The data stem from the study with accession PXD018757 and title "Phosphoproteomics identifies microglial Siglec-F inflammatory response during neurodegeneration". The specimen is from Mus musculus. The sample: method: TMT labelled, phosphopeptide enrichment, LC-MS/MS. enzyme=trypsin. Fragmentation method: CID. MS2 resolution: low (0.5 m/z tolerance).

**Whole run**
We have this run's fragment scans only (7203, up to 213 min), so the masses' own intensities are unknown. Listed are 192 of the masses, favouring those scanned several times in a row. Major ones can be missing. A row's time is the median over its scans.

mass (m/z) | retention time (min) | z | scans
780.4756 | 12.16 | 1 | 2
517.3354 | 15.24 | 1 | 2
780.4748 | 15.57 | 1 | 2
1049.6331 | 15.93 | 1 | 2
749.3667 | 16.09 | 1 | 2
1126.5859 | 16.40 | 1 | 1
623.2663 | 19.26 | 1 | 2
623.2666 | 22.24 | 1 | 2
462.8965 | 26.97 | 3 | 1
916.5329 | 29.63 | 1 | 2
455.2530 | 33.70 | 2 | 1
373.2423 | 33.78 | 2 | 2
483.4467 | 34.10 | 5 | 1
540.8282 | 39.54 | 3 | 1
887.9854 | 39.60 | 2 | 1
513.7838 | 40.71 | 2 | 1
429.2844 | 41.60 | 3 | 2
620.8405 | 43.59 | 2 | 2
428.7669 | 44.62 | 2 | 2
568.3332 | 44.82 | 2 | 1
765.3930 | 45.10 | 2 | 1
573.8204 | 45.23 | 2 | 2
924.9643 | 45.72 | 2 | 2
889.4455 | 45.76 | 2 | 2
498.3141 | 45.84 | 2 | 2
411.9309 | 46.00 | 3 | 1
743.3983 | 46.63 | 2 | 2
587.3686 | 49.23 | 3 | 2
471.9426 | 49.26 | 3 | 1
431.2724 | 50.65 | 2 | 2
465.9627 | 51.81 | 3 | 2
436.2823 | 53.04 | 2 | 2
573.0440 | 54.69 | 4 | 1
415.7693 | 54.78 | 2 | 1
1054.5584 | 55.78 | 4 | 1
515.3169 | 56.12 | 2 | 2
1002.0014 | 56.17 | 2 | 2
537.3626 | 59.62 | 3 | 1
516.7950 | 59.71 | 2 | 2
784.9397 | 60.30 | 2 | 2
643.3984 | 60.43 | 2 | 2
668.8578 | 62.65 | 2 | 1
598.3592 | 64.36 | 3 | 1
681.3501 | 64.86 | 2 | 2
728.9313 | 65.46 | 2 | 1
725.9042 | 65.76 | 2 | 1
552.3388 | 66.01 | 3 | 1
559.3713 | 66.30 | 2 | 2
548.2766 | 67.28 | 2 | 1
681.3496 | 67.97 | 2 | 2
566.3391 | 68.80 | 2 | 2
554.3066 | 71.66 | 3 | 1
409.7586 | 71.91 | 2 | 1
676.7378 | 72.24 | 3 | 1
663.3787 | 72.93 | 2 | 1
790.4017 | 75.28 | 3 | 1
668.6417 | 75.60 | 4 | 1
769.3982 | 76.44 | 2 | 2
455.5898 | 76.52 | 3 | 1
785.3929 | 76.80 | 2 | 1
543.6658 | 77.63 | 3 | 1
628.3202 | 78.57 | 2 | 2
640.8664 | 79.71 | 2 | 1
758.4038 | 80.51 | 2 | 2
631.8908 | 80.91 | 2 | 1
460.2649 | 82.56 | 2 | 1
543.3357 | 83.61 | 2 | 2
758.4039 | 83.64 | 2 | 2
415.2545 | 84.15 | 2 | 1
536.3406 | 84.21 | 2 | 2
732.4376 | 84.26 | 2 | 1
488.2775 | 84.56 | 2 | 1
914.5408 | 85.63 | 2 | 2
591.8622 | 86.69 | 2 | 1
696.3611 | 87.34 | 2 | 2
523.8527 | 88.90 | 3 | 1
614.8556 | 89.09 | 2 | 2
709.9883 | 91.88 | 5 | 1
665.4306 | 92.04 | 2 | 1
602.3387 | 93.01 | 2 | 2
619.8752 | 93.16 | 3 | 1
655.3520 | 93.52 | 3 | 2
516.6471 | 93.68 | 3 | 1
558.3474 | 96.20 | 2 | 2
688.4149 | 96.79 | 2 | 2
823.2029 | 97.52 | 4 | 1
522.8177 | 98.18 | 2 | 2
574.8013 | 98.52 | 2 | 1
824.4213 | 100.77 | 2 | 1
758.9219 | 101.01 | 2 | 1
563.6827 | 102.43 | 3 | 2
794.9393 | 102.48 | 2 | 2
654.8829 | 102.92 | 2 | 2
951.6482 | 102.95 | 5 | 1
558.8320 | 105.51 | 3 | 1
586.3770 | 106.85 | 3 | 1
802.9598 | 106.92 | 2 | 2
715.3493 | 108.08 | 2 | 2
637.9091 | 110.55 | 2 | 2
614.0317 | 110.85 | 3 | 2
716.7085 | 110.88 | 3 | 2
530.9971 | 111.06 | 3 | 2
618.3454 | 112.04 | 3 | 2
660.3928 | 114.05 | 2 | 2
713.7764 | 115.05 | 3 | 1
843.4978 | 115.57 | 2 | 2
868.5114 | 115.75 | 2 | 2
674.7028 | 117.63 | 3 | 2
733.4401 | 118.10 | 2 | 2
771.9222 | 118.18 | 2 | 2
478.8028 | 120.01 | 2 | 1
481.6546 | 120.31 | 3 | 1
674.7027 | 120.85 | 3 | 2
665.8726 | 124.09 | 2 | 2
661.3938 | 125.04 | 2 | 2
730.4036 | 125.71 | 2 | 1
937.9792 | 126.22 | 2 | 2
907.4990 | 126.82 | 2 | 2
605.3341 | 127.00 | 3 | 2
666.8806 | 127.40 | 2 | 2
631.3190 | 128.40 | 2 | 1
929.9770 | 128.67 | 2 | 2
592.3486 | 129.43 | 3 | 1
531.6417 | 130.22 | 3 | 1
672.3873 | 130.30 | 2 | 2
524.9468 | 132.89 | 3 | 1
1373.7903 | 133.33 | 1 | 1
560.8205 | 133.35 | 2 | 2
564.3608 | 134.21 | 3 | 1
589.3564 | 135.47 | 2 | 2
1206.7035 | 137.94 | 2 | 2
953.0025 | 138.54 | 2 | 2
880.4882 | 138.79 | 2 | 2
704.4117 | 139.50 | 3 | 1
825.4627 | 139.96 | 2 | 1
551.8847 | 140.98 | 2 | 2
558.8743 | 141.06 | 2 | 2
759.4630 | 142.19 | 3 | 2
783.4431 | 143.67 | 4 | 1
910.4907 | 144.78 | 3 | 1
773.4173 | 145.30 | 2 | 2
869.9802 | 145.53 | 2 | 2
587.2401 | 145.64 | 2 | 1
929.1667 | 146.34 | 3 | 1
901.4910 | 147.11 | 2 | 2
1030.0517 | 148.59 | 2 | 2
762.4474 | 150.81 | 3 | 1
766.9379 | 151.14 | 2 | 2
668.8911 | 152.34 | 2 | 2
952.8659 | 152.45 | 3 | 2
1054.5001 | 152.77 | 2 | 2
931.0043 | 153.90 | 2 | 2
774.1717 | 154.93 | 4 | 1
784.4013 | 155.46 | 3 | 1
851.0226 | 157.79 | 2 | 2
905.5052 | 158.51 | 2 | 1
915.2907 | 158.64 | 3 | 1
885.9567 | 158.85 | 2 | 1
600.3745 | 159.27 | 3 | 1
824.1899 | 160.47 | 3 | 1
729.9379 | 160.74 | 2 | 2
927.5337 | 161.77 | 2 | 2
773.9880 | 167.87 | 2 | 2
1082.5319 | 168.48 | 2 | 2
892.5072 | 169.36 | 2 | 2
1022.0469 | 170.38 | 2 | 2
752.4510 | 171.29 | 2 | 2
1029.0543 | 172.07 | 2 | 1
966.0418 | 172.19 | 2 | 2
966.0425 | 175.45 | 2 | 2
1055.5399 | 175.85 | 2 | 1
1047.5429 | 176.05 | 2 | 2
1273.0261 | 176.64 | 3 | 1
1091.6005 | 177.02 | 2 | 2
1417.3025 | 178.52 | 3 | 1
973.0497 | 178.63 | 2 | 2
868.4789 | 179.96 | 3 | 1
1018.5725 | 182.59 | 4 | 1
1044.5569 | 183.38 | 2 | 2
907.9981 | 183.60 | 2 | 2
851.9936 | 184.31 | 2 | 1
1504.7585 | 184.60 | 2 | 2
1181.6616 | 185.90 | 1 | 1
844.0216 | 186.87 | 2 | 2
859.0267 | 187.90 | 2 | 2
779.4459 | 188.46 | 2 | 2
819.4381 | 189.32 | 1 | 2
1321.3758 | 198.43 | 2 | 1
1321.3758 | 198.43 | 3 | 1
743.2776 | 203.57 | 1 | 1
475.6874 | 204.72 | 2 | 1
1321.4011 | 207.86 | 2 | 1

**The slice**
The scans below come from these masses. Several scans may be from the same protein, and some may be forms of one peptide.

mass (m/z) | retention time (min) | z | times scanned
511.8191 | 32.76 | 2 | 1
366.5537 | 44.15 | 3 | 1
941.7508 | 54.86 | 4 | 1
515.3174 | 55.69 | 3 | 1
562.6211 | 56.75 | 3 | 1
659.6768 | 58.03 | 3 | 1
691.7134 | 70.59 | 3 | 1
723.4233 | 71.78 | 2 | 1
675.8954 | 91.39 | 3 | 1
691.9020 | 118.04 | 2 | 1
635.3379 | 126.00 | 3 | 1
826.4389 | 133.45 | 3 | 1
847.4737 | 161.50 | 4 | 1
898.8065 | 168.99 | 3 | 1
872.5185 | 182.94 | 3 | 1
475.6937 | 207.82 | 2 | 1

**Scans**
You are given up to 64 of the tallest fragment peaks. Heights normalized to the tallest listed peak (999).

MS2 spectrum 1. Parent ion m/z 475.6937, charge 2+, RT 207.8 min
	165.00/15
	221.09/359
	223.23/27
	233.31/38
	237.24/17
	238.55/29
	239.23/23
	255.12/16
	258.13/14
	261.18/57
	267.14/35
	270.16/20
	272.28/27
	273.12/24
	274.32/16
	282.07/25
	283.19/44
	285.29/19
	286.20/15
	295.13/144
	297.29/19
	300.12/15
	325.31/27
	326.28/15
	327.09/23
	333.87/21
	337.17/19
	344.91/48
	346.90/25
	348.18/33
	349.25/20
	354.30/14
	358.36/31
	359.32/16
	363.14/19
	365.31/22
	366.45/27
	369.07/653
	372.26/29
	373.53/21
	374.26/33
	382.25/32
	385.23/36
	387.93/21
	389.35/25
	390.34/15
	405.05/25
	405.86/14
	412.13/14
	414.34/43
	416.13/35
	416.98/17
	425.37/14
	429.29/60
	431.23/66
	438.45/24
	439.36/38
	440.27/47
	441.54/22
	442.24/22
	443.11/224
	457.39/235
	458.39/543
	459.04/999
Best candidate: unknown

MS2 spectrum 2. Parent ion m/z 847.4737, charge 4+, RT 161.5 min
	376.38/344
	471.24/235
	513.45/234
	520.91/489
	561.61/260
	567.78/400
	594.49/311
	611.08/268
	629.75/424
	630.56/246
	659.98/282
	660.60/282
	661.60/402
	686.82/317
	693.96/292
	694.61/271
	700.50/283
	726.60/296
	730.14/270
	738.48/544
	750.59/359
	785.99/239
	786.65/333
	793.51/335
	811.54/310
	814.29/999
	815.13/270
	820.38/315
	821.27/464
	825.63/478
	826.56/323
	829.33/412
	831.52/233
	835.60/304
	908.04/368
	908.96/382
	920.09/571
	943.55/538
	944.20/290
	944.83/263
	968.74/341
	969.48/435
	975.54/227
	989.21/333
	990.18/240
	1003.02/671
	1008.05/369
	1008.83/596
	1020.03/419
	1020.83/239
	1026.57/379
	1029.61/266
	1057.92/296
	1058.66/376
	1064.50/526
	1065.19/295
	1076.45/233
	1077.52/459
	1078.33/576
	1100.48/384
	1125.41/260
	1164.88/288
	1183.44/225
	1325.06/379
Best candidate: (+229.16)-QTLQSATVEAIEADEAIK(+229.16)GFSPQHK(+229.16) as its M+1 isotope
Conf.: confident
Source protein: Protein phosphatase 3 catalytic subunit alpha (Ppp3ca, P63328)
Fragment assignments: 376.38 = y1, 513.45 = y2, 693.96 = y8^2, 700.50 = b4, 738.48 = y4, 785.99 = y10^2, 786.65 = b13^2, 825.63 = y5, 826.56 = y5 M+1, 908.04 = y12^2, 943.55 = y13^2, 1008.05 = y14^2, 1029.61 = y7, 1058.66 = b8, 1064.50 = y15^2, 1100.48 = y16^2, 1164.88 = y17^2, 1325.06 = b21^2

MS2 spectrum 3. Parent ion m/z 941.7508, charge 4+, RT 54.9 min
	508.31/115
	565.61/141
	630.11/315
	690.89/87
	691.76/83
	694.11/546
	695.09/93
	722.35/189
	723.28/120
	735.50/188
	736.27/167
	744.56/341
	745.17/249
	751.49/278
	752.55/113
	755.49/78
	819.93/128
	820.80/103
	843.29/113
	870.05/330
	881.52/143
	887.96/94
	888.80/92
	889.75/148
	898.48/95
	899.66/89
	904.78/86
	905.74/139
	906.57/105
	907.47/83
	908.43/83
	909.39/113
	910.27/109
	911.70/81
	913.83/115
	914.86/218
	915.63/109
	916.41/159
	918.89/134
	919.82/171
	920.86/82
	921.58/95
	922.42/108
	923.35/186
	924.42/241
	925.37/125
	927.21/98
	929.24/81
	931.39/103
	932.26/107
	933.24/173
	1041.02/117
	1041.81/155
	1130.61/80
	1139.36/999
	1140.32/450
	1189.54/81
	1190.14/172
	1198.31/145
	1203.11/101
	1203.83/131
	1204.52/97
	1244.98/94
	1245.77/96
Best candidate: (+229.16)-AK(+229.16)EVENEQTPVSEPEEEK(+229.16)GSQPGPPVER
Conf.: probable
Source protein: Band 4.1-like protein 2 (Epb41l2, O70318)
Fragment assignments: 508.31 = b5^2, 565.61 = b6^2, 630.11 = b7^2, 694.11 = b8^2, 744.56 = b9^2, 751.49 = y7, 752.55 = y7 M+1, 755.49 = y12^2, 933.24 = y15^2, 1041.02 = y17^2, 1139.36 = y19^2, 1189.54 = y20^2

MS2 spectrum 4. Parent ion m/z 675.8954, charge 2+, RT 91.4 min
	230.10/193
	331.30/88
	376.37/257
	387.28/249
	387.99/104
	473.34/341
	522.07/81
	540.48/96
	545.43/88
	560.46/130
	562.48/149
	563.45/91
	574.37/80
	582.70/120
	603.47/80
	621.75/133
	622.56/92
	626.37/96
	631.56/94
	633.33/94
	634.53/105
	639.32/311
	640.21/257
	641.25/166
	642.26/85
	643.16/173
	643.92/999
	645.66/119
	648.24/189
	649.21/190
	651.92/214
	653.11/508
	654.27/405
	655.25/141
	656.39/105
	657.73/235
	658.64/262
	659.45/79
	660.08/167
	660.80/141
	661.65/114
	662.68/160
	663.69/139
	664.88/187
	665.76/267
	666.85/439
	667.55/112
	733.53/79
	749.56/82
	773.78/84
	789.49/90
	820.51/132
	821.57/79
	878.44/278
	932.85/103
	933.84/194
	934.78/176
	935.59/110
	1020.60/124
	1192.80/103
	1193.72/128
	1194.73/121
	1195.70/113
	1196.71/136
Best candidate: (+229.16)-TSISGNWK(+229.16)
Conf.: probable
Source protein: Synapsin-2 (Syn2, Q64332) (or a close relative)
Fragment assignments: 331.30 = b1, 376.37 = y1, 545.43 = y2-NH3, 562.48 = y2, 666.85 = parent-H2O^2, 733.53 = y4, 789.49 = b6, 820.51 = y5, 821.57 = y5 M+1, 1020.60 = y7

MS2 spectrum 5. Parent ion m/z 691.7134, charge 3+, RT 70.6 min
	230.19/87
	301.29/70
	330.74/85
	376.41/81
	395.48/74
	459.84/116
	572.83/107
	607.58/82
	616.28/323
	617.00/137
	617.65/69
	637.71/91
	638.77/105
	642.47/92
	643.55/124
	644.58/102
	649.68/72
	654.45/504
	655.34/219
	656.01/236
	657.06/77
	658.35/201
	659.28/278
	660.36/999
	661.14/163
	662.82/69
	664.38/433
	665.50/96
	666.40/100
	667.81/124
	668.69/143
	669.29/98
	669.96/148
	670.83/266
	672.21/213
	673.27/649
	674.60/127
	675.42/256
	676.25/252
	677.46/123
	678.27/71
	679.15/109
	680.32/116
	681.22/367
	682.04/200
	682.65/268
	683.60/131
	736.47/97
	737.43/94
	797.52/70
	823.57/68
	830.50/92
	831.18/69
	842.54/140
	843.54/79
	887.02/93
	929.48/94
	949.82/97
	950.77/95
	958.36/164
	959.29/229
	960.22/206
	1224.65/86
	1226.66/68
Best candidate: (+229.16)-ALGLEESPEEEGK(+229.16)AR
Conf.: confident
Source protein: Microtubule-associated protein 1A (Map1a, Q9QYR6)
Fragment assignments: 301.29 = b1, 330.74 = y4^2, 395.48 = y5^2, 459.84 = y6^2, 572.83 = y8^2, 616.28 = y9^2, 642.47 = y4-H2O, 660.36 = y4, 681.22 = y10^2, 830.50 = y13^2, 842.54 = b6, 843.54 = b6 M+1, 887.02 = y14^2, 929.48 = b7

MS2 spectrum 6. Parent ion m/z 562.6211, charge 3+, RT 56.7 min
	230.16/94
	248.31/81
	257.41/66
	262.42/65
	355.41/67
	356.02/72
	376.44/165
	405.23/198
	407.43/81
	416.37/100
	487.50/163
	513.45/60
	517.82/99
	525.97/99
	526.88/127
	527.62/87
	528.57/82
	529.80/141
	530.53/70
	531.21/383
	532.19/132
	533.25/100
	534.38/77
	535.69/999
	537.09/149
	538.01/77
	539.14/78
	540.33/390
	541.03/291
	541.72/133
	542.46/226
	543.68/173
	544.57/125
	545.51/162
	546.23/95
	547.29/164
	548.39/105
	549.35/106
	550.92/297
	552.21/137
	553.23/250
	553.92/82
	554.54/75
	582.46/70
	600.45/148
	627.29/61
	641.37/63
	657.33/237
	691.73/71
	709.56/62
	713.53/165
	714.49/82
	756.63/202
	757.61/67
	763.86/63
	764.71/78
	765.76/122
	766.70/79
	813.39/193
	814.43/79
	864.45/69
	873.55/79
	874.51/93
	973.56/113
Best candidate: (+229.16)-SVPSLC(+57.02)GVDHTER
Conf.: confident
Source protein: Protein kinase C gamma type (Prkcg, P63318)
Fragment assignments: 405.23 = y3, 407.43 = y7^2, 416.37 = b2, 487.50 = y8^2, 513.45 = b3, 542.46 = y4, 582.46 = b4-H2O, 600.45 = b4, 641.37 = b10^2, 657.33 = y5, 713.53 = b5, 714.49 = b5 M+1, 756.63 = b12^2 or y6, 813.39 = y7, 814.43 = y7 M+1, 873.55 = b6, 973.56 = y8

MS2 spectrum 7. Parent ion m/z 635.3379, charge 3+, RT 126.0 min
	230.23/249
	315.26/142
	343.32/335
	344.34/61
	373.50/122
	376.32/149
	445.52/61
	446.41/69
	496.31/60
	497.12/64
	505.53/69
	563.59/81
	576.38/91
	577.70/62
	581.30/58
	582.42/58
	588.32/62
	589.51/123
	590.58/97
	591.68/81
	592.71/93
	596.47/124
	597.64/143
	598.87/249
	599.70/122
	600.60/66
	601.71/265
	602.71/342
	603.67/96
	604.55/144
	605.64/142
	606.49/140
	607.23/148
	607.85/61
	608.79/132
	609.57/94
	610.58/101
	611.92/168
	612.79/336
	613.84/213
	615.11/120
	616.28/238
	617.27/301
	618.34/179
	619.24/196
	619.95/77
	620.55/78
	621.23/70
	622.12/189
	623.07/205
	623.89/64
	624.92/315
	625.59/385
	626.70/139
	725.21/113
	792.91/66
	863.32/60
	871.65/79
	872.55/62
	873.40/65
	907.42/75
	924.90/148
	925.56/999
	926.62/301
Best candidate: unassigned

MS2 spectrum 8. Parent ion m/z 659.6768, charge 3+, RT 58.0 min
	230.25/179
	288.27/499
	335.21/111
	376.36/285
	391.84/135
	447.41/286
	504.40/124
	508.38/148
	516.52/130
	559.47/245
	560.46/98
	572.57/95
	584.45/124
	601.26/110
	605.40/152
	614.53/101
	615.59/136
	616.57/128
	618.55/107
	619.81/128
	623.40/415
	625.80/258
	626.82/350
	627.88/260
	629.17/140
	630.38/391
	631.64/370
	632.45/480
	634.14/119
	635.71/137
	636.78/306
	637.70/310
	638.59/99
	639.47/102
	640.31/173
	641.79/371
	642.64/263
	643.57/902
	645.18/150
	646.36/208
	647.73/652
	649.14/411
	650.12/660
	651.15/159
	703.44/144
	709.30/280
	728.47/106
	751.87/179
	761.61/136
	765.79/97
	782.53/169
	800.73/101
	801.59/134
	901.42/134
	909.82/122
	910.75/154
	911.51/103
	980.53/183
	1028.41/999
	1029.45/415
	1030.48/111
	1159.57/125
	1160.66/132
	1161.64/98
Best candidate: (+229.16)-FYYSSGSSSPTHAK(+229.16)
Conf.: possible
Source protein: Claudin-11 (Cldn11, Q60771), if the peptide is right
Fragment assignments: 376.36 = y1, 391.84 = y5^2, 447.41 = y2, 584.45 = y3, 637.70 = y11^2 or b10-H2O^2, 703.44 = b3, 765.79 = b12^2, 782.53 = y5, 801.59 = b13^2

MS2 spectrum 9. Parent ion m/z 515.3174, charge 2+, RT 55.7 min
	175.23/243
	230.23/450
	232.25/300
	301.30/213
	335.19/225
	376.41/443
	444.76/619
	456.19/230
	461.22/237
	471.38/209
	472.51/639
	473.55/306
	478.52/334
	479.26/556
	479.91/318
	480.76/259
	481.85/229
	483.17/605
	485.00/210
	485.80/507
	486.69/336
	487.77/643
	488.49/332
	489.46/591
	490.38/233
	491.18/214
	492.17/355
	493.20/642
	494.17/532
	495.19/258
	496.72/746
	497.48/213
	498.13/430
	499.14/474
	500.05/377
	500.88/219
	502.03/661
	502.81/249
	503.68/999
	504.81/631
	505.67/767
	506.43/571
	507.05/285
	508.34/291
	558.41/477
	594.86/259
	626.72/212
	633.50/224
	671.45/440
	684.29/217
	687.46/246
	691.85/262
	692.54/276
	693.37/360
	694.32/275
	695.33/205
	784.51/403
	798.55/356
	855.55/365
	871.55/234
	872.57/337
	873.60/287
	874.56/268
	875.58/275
Best candidate: (+229.16)-AQEILAR
Conf.: possible
Source protein: Sodium/potassium-transporting ATPase subunit alpha-3 (Atp1a3, Q6PIC6), if the peptide is right
Fragment assignments: 175.23 = y1, 301.30 = b1, 472.51 = y4, 558.41 = b3, 671.45 = b4, 784.51 = b5, 855.55 = b6

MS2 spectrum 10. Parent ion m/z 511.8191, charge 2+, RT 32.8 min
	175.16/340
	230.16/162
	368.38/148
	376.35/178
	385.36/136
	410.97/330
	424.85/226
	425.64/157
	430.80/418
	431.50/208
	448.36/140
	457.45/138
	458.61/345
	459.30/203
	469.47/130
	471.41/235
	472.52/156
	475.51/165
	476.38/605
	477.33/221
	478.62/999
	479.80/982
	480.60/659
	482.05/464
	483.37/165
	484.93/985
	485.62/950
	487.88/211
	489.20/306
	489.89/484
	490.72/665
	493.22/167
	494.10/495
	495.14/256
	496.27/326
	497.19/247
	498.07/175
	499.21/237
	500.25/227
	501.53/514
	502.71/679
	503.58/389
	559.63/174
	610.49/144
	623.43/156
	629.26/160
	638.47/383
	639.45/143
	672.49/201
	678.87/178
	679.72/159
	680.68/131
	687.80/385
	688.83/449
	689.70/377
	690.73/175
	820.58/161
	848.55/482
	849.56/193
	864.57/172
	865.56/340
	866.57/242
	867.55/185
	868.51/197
Best candidate: (+229.16)-GLTHPIR
Conf.: possible
Source protein: Glutathione S-transferase Mu 1 (Gstm1, P10649), if the peptide is right
Fragment assignments: 175.16 = y1, 368.38 = y3-NH3 or b5^2, 385.36 = y3, 483.37 = b3-H2O, 501.53 = b3, 502.71 = parent-H2O^2, 623.43 = y5, 638.47 = b4, 639.45 = b4 M+1, 848.55 = b6, 849.56 = b6 M+1

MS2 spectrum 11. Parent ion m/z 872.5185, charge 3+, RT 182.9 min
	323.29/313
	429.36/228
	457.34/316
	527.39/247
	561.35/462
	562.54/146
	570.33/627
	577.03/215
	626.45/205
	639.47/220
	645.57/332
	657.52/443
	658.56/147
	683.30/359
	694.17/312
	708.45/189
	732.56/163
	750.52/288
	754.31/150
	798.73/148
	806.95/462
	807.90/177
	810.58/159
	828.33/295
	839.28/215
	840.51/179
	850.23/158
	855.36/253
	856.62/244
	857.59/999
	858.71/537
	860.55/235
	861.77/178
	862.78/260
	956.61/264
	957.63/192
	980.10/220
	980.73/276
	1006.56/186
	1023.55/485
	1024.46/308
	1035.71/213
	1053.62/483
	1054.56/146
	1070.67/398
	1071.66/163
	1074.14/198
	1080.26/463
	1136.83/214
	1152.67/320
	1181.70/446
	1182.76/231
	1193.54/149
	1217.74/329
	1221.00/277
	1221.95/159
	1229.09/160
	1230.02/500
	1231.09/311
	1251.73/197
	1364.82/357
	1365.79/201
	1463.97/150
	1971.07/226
Best candidate: (+229.16)-NLISPELGVVFFNVPDK(+229.16)LR
Conf.: confident
Source protein: Microtubule-associated protein 1A (Map1a, Q9QYR6)
Fragment assignments: 323.29 = y3^2, 429.36 = a2 or y5^2, 457.34 = b2, 570.33 = b3, 577.03 = b9^2, 626.45 = b10^2, 639.47 = b4-H2O, 645.57 = y3, 657.52 = b4, 658.56 = b4 M+1, 683.30 = y9^2, 732.56 = y10^2, 810.58 = y12^2, 857.59 = y5, 858.71 = y5 M+1, 956.61 = y6, 957.63 = y6 M+1, 980.10 = y15^2, 1023.55 = y16^2, 1035.71 = b8-H2O, 1053.62 = b8, 1054.56 = b8 M+1, 1070.67 = y7, 1071.66 = y7 M+1, 1080.26 = y17^2, 1136.83 = y18^2, 1152.67 = b9, 1217.74 = y8, 1251.73 = b10, 1364.82 = y9, 1365.79 = y9 M+1, 1463.97 = y10, 1971.07 = b16

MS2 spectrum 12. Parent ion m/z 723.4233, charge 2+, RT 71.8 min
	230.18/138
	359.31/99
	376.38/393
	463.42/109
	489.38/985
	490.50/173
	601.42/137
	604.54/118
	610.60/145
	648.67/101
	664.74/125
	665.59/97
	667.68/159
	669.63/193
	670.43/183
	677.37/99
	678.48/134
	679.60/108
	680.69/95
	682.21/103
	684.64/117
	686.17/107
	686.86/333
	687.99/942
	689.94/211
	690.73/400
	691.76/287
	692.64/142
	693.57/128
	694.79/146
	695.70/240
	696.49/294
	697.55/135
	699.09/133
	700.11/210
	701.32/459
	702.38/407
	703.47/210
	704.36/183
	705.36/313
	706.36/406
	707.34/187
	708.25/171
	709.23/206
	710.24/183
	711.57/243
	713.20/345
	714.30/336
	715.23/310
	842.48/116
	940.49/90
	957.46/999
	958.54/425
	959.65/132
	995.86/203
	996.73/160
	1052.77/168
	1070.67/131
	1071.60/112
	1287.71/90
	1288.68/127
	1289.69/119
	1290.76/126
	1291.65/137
Best candidate: (+229.16)-EQNLQDIK(+229.16)
Conf.: probable
Source protein: Alpha-adducin (Add1, Q9QYC0)
Fragment assignments: 359.31 = b1 or y1-NH3, 376.38 = y1, 489.38 = y2, 490.50 = y2 M+1, 601.42 = b3, 604.54 = y3, 696.49 = b4-H2O, 697.55 = b4-H2O M+1, 842.48 = b5, 940.49 = b6-NH3, 957.46 = b6, 958.54 = b6 M+1, 1070.67 = b7 or y7-NH3

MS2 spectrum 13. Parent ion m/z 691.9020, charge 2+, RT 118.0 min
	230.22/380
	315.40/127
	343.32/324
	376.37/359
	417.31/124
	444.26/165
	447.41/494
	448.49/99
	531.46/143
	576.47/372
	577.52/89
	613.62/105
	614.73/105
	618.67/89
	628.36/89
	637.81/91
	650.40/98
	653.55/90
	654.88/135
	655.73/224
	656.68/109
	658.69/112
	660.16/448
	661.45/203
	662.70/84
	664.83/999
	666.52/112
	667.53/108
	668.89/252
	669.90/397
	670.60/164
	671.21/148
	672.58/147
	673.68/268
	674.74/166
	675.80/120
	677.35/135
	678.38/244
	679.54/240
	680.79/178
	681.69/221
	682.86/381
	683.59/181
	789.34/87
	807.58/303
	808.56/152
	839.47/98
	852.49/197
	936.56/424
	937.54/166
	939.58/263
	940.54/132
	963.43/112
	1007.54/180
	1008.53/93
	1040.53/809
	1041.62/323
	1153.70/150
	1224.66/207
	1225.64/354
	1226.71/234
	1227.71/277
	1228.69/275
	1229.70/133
Best candidate: (+229.16)-ITSFEEAK(+229.16)
Conf.: confident
Source protein: Protein phosphatase 3 catalytic subunit alpha (Ppp3ca, P63328)
Fragment assignments: 315.40 = a1, 343.32 = b1, 376.37 = y1, 444.26 = b2, 447.41 = y2, 448.49 = y2 M+1, 531.46 = b3, 576.47 = y3, 577.52 = y3 M+1, 678.38 = b4, 682.86 = parent-H2O^2, 807.58 = b5, 808.56 = b5 M+1, 852.49 = y5, 936.56 = b6, 937.54 = b6 M+1, 939.58 = y6, 940.54 = y6 M+1, 1007.54 = b7, 1008.53 = b7 M+1, 1040.53 = y7, 1041.62 = y7 M+1

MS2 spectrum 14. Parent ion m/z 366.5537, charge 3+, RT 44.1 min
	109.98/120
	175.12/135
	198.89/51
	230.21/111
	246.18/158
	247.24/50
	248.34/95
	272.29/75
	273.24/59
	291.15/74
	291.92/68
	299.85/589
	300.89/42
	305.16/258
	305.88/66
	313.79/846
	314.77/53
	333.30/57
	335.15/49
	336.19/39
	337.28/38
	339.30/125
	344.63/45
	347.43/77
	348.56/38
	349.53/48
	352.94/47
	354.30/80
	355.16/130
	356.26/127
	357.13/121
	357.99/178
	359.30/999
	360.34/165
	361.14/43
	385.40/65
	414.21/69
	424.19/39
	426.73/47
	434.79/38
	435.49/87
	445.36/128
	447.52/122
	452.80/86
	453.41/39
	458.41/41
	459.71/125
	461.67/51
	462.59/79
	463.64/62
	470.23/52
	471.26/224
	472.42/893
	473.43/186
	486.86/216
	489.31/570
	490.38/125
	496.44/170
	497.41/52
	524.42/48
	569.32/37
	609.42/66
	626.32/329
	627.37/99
Best candidate: (+229.16)-MQHLIAR
Conf.: probable
Source protein: Pyruvate kinase PKM (Pkm, P52480)
Fragment assignments: 109.98 = immonium H, 175.12 = y1, 246.18 = y2, 305.16 = y5^2, 313.79 = b3^2, 333.30 = a1, 359.30 = y3, 360.34 = y3 M+1, 426.73 = b5^2, 471.26 = b2-H2O, 472.42 = y4, 473.43 = y4 M+1, 489.31 = b2, 490.38 = b2 M+1, 609.42 = y5, 626.32 = b3, 627.37 = b3 M+1

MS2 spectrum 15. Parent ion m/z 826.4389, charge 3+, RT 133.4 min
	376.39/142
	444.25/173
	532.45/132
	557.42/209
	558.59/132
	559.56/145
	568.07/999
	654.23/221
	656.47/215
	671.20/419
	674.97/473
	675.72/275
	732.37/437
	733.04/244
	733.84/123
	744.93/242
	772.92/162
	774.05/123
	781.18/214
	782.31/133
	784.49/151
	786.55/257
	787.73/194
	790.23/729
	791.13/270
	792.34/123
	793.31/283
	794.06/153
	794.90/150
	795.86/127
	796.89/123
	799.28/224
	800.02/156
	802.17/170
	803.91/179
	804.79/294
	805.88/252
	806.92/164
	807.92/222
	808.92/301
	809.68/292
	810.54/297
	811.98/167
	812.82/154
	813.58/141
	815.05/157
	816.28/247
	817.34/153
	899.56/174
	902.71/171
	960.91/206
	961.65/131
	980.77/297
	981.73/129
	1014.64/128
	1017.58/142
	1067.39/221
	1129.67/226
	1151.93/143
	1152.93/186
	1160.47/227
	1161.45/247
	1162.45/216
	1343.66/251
Best candidate: (+229.16)-DVIVQDDDVDC(+57.02)TLVEK(+229.16)R
Conf.: confident
Source protein: Protein kinase C gamma type (Prkcg, P63318)
Fragment assignments: 444.25 = b2, 532.45 = y2, 557.42 = b3, 568.07 = y7^2, 656.47 = b4, 674.97 = y9^2, 732.37 = y10^2, 784.49 = b5, 790.23 = y11^2, 899.56 = b6, 960.91 = y14^2, 1014.64 = b7, 1017.58 = y15^2, 1067.39 = y16^2, 1129.67 = b8, 1343.66 = b10

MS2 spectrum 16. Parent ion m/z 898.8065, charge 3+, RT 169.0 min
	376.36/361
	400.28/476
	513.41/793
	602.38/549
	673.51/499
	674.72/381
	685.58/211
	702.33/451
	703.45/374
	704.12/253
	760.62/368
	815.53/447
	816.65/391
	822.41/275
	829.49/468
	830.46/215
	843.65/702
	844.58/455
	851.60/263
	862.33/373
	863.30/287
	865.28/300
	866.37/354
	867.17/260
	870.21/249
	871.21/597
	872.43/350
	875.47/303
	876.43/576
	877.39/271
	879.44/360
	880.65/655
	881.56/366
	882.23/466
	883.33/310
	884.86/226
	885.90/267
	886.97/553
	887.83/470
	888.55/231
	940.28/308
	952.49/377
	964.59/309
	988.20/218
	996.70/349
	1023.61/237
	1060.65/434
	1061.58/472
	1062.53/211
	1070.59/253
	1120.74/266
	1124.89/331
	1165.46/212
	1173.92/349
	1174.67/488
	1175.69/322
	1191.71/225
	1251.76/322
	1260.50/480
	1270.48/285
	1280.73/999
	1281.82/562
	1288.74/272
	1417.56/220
Best candidate: unassigned

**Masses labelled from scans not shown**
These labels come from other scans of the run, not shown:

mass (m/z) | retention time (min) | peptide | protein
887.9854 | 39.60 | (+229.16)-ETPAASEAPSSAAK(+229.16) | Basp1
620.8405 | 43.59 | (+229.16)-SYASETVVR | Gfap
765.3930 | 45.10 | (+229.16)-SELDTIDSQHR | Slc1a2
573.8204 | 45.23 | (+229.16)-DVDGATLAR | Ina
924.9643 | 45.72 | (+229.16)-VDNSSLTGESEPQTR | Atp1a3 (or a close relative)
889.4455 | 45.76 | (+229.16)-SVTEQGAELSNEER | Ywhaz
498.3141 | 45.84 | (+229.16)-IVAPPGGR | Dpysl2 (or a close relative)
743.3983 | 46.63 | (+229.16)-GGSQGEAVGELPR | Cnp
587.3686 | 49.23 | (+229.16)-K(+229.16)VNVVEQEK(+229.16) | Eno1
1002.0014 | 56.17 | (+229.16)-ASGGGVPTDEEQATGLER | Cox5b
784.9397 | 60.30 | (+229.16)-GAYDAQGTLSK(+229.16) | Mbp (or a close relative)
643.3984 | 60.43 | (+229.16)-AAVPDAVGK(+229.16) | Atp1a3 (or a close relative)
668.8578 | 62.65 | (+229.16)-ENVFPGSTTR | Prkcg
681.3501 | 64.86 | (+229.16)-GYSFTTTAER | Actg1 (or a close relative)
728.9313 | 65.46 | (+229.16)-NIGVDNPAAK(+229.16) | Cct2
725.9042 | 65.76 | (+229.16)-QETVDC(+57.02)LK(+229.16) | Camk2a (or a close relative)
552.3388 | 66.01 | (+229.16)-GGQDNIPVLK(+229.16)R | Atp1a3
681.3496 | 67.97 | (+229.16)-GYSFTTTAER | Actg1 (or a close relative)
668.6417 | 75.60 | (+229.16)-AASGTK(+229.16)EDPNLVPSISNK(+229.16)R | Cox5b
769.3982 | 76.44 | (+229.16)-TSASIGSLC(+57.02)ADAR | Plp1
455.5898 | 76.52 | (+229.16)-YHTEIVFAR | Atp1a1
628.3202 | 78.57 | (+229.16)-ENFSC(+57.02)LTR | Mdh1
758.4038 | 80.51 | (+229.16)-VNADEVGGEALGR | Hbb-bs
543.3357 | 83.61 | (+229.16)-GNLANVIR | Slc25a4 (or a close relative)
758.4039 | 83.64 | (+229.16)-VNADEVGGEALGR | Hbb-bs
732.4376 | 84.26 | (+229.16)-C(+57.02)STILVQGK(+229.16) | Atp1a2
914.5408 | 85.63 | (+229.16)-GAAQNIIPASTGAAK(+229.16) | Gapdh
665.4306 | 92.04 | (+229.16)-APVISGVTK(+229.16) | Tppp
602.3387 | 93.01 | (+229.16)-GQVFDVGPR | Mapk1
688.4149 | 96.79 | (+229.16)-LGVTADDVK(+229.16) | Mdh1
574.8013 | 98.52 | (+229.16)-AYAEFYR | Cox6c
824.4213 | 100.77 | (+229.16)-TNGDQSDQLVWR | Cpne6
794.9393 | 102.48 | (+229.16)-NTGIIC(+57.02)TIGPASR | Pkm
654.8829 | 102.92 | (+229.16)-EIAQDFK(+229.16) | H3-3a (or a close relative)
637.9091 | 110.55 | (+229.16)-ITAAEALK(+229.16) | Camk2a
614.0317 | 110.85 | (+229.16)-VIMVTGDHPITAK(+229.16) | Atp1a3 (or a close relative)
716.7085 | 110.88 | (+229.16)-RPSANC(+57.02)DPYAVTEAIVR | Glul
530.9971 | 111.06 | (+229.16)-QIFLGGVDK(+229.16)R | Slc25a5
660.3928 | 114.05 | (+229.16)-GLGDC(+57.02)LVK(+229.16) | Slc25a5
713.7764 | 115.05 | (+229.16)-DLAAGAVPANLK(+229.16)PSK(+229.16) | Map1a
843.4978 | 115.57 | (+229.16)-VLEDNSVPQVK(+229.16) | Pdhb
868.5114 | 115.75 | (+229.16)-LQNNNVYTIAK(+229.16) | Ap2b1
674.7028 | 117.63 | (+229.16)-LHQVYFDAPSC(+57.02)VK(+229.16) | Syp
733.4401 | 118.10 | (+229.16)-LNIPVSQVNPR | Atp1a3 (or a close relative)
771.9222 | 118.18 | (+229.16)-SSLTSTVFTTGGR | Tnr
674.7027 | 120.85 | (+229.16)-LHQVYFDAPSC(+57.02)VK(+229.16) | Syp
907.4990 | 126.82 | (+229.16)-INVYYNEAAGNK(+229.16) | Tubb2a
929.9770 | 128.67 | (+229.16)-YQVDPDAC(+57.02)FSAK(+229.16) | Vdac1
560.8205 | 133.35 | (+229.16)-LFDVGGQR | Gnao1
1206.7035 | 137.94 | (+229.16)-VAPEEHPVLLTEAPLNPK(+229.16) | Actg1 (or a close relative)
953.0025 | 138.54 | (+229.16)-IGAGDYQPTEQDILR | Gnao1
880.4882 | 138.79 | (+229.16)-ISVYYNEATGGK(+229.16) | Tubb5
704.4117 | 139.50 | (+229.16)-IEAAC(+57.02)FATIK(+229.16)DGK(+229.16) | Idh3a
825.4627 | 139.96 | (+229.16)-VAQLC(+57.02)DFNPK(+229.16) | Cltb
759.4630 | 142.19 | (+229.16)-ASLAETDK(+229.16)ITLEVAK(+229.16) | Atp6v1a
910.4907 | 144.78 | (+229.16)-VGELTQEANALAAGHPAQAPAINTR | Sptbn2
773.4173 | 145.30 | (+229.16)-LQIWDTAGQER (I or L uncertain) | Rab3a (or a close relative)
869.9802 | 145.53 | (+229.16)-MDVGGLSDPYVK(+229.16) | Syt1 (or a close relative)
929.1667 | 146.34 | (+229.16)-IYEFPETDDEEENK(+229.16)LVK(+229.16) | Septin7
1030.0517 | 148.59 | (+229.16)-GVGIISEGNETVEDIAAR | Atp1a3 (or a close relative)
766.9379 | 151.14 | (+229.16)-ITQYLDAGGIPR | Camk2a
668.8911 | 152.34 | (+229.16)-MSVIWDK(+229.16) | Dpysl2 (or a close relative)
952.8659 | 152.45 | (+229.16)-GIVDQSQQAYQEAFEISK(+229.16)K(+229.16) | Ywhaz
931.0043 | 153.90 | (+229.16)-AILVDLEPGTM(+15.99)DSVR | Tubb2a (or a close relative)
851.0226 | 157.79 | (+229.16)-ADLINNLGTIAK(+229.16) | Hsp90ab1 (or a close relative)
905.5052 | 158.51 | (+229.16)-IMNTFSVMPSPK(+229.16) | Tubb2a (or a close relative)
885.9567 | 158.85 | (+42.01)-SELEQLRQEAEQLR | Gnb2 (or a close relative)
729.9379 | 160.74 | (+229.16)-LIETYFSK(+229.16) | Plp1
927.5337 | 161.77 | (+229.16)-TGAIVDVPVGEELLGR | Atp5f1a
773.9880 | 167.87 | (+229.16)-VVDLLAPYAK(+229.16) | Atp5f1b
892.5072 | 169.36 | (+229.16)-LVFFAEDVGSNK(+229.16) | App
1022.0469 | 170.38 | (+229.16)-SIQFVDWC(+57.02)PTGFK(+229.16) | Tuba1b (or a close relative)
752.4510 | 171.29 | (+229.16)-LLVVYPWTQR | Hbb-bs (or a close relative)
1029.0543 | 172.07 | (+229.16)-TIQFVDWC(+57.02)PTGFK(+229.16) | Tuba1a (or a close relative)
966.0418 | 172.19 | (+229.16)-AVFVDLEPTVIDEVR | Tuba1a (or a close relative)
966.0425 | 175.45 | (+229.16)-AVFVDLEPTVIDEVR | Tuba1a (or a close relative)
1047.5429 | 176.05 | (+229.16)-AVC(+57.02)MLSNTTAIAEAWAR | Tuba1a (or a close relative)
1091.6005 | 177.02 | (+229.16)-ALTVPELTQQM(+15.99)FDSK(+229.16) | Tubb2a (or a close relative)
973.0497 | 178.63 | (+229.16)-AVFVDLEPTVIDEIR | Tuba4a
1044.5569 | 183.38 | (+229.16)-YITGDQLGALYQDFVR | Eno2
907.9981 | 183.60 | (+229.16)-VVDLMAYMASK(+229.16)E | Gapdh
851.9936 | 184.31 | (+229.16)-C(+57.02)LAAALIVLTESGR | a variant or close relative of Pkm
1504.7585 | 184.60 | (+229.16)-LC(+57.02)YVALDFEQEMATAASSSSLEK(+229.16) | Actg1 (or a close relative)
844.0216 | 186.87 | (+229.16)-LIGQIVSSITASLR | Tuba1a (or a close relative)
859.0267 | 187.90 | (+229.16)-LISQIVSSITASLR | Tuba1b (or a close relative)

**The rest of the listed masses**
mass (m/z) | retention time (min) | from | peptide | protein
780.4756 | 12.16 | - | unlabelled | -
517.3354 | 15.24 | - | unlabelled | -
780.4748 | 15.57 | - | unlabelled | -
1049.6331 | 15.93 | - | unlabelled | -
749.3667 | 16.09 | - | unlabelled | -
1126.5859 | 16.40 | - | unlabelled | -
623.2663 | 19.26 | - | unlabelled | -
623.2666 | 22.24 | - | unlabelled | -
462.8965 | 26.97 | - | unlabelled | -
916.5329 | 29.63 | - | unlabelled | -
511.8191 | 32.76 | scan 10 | (+229.16)-GLTHPIR (only a guess) | Gstm1, if the peptide is right
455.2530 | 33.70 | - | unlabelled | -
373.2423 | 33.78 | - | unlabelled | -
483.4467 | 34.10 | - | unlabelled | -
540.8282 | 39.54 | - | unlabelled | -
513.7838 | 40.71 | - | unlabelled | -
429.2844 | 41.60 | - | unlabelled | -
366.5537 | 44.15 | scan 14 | (+229.16)-MQHLIAR | Pkm
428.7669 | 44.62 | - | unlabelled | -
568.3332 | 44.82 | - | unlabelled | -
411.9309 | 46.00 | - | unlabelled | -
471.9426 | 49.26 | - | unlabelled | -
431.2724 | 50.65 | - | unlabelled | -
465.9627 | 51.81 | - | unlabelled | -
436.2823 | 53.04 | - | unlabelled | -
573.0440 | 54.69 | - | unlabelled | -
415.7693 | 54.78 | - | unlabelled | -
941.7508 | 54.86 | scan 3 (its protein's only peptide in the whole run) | (+229.16)-AK(+229.16)EVENEQTPVSEPEEEK(+229.16)GSQPGPPVER | Epb41l2 (rests on one peptide)
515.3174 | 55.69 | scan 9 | (+229.16)-AQEILAR (uncertain) | Atp1a3, if the peptide is right
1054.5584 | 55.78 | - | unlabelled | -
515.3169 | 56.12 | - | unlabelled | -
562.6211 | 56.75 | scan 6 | (+229.16)-SVPSLC(+57.02)GVDHTER | Prkcg
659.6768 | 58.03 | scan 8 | (+229.16)-FYYSSGSSSPTHAK(+229.16) (uncertain) | Cldn11, if the peptide is right
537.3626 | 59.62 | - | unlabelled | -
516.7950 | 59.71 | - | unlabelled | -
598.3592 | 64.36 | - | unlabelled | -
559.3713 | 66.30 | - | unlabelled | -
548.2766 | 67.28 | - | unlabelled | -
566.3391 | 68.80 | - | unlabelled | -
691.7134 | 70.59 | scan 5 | (+229.16)-ALGLEESPEEEGK(+229.16)AR | Map1a
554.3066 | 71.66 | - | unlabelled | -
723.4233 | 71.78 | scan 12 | (+229.16)-EQNLQDIK(+229.16) | Add1
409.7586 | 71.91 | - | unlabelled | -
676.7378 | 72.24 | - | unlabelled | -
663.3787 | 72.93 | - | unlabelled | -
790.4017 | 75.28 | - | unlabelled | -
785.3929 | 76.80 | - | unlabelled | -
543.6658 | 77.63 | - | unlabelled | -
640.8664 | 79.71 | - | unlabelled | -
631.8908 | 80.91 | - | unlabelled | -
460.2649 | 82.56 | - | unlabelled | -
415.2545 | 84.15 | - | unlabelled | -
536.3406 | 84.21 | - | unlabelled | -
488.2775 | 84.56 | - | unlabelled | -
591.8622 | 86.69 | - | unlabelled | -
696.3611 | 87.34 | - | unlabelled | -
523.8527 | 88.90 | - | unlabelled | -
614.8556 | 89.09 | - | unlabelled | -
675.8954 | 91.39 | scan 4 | (+229.16)-TSISGNWK(+229.16) | Syn2 (or a close relative)
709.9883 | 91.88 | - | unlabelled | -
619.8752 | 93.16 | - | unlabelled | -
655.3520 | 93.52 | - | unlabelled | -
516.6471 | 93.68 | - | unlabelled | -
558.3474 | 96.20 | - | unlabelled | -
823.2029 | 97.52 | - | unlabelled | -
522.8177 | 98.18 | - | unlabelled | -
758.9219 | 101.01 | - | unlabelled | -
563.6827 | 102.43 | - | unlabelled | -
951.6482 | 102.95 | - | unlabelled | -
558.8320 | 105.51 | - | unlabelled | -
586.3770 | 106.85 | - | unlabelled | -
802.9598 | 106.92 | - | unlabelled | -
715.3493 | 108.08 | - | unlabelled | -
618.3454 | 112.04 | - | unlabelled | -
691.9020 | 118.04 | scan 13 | (+229.16)-ITSFEEAK(+229.16) | Ppp3ca
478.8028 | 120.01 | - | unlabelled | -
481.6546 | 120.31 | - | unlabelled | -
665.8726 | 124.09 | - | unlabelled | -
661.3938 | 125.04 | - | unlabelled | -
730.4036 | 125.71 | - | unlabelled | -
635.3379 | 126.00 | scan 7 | unlabelled | -
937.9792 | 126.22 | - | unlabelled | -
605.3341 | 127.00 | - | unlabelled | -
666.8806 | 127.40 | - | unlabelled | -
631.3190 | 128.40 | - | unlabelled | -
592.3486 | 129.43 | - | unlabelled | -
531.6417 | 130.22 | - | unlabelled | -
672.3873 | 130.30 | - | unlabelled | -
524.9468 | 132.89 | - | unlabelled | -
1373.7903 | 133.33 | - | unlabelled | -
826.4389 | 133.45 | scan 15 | (+229.16)-DVIVQDDDVDC(+57.02)TLVEK(+229.16)R | Prkcg
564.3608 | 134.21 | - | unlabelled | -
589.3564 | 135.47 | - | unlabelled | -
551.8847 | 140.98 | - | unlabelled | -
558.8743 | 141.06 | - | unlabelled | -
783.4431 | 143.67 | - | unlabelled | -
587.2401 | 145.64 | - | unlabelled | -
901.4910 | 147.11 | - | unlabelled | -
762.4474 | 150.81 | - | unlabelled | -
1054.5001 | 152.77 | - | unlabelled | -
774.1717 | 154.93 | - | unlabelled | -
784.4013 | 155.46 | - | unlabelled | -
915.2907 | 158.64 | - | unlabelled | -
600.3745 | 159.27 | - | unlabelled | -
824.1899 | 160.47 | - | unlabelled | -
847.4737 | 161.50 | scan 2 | (+229.16)-QTLQSATVEAIEADEAIK(+229.16)GFSPQHK(+229.16) as its M+1 isotope | Ppp3ca
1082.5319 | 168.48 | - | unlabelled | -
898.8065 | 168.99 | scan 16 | unlabelled | -
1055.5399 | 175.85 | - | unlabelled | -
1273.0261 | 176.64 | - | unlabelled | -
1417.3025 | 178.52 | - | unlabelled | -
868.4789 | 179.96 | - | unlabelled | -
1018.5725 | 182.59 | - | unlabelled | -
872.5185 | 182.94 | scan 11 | (+229.16)-NLISPELGVVFFNVPDK(+229.16)LR | Map1a
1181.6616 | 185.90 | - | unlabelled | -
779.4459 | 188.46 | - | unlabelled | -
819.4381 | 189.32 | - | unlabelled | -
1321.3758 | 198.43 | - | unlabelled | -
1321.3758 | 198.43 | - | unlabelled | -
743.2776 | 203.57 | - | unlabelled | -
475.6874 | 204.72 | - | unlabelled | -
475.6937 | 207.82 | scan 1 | unlabelled | -
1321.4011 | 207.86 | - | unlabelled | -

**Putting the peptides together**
- Scans 2 and 13: 2 peptides of Protein phosphatase 3 catalytic subunit alpha (Ppp3ca, P63328). These scans cover residues 442-474 of its 521 residues.
- Scans 5 and 11: 2 peptides of Microtubule-associated protein 1A (Map1a, Q9QYR6). These scans cover residues 126-144 and 1600-1614 of its 2776 residues.
- Scans 6 and 15: 2 peptides of Protein kinase C gamma type (Prkcg, P63318). These scans cover residues 145-157 and 385-401 of its 697 residues.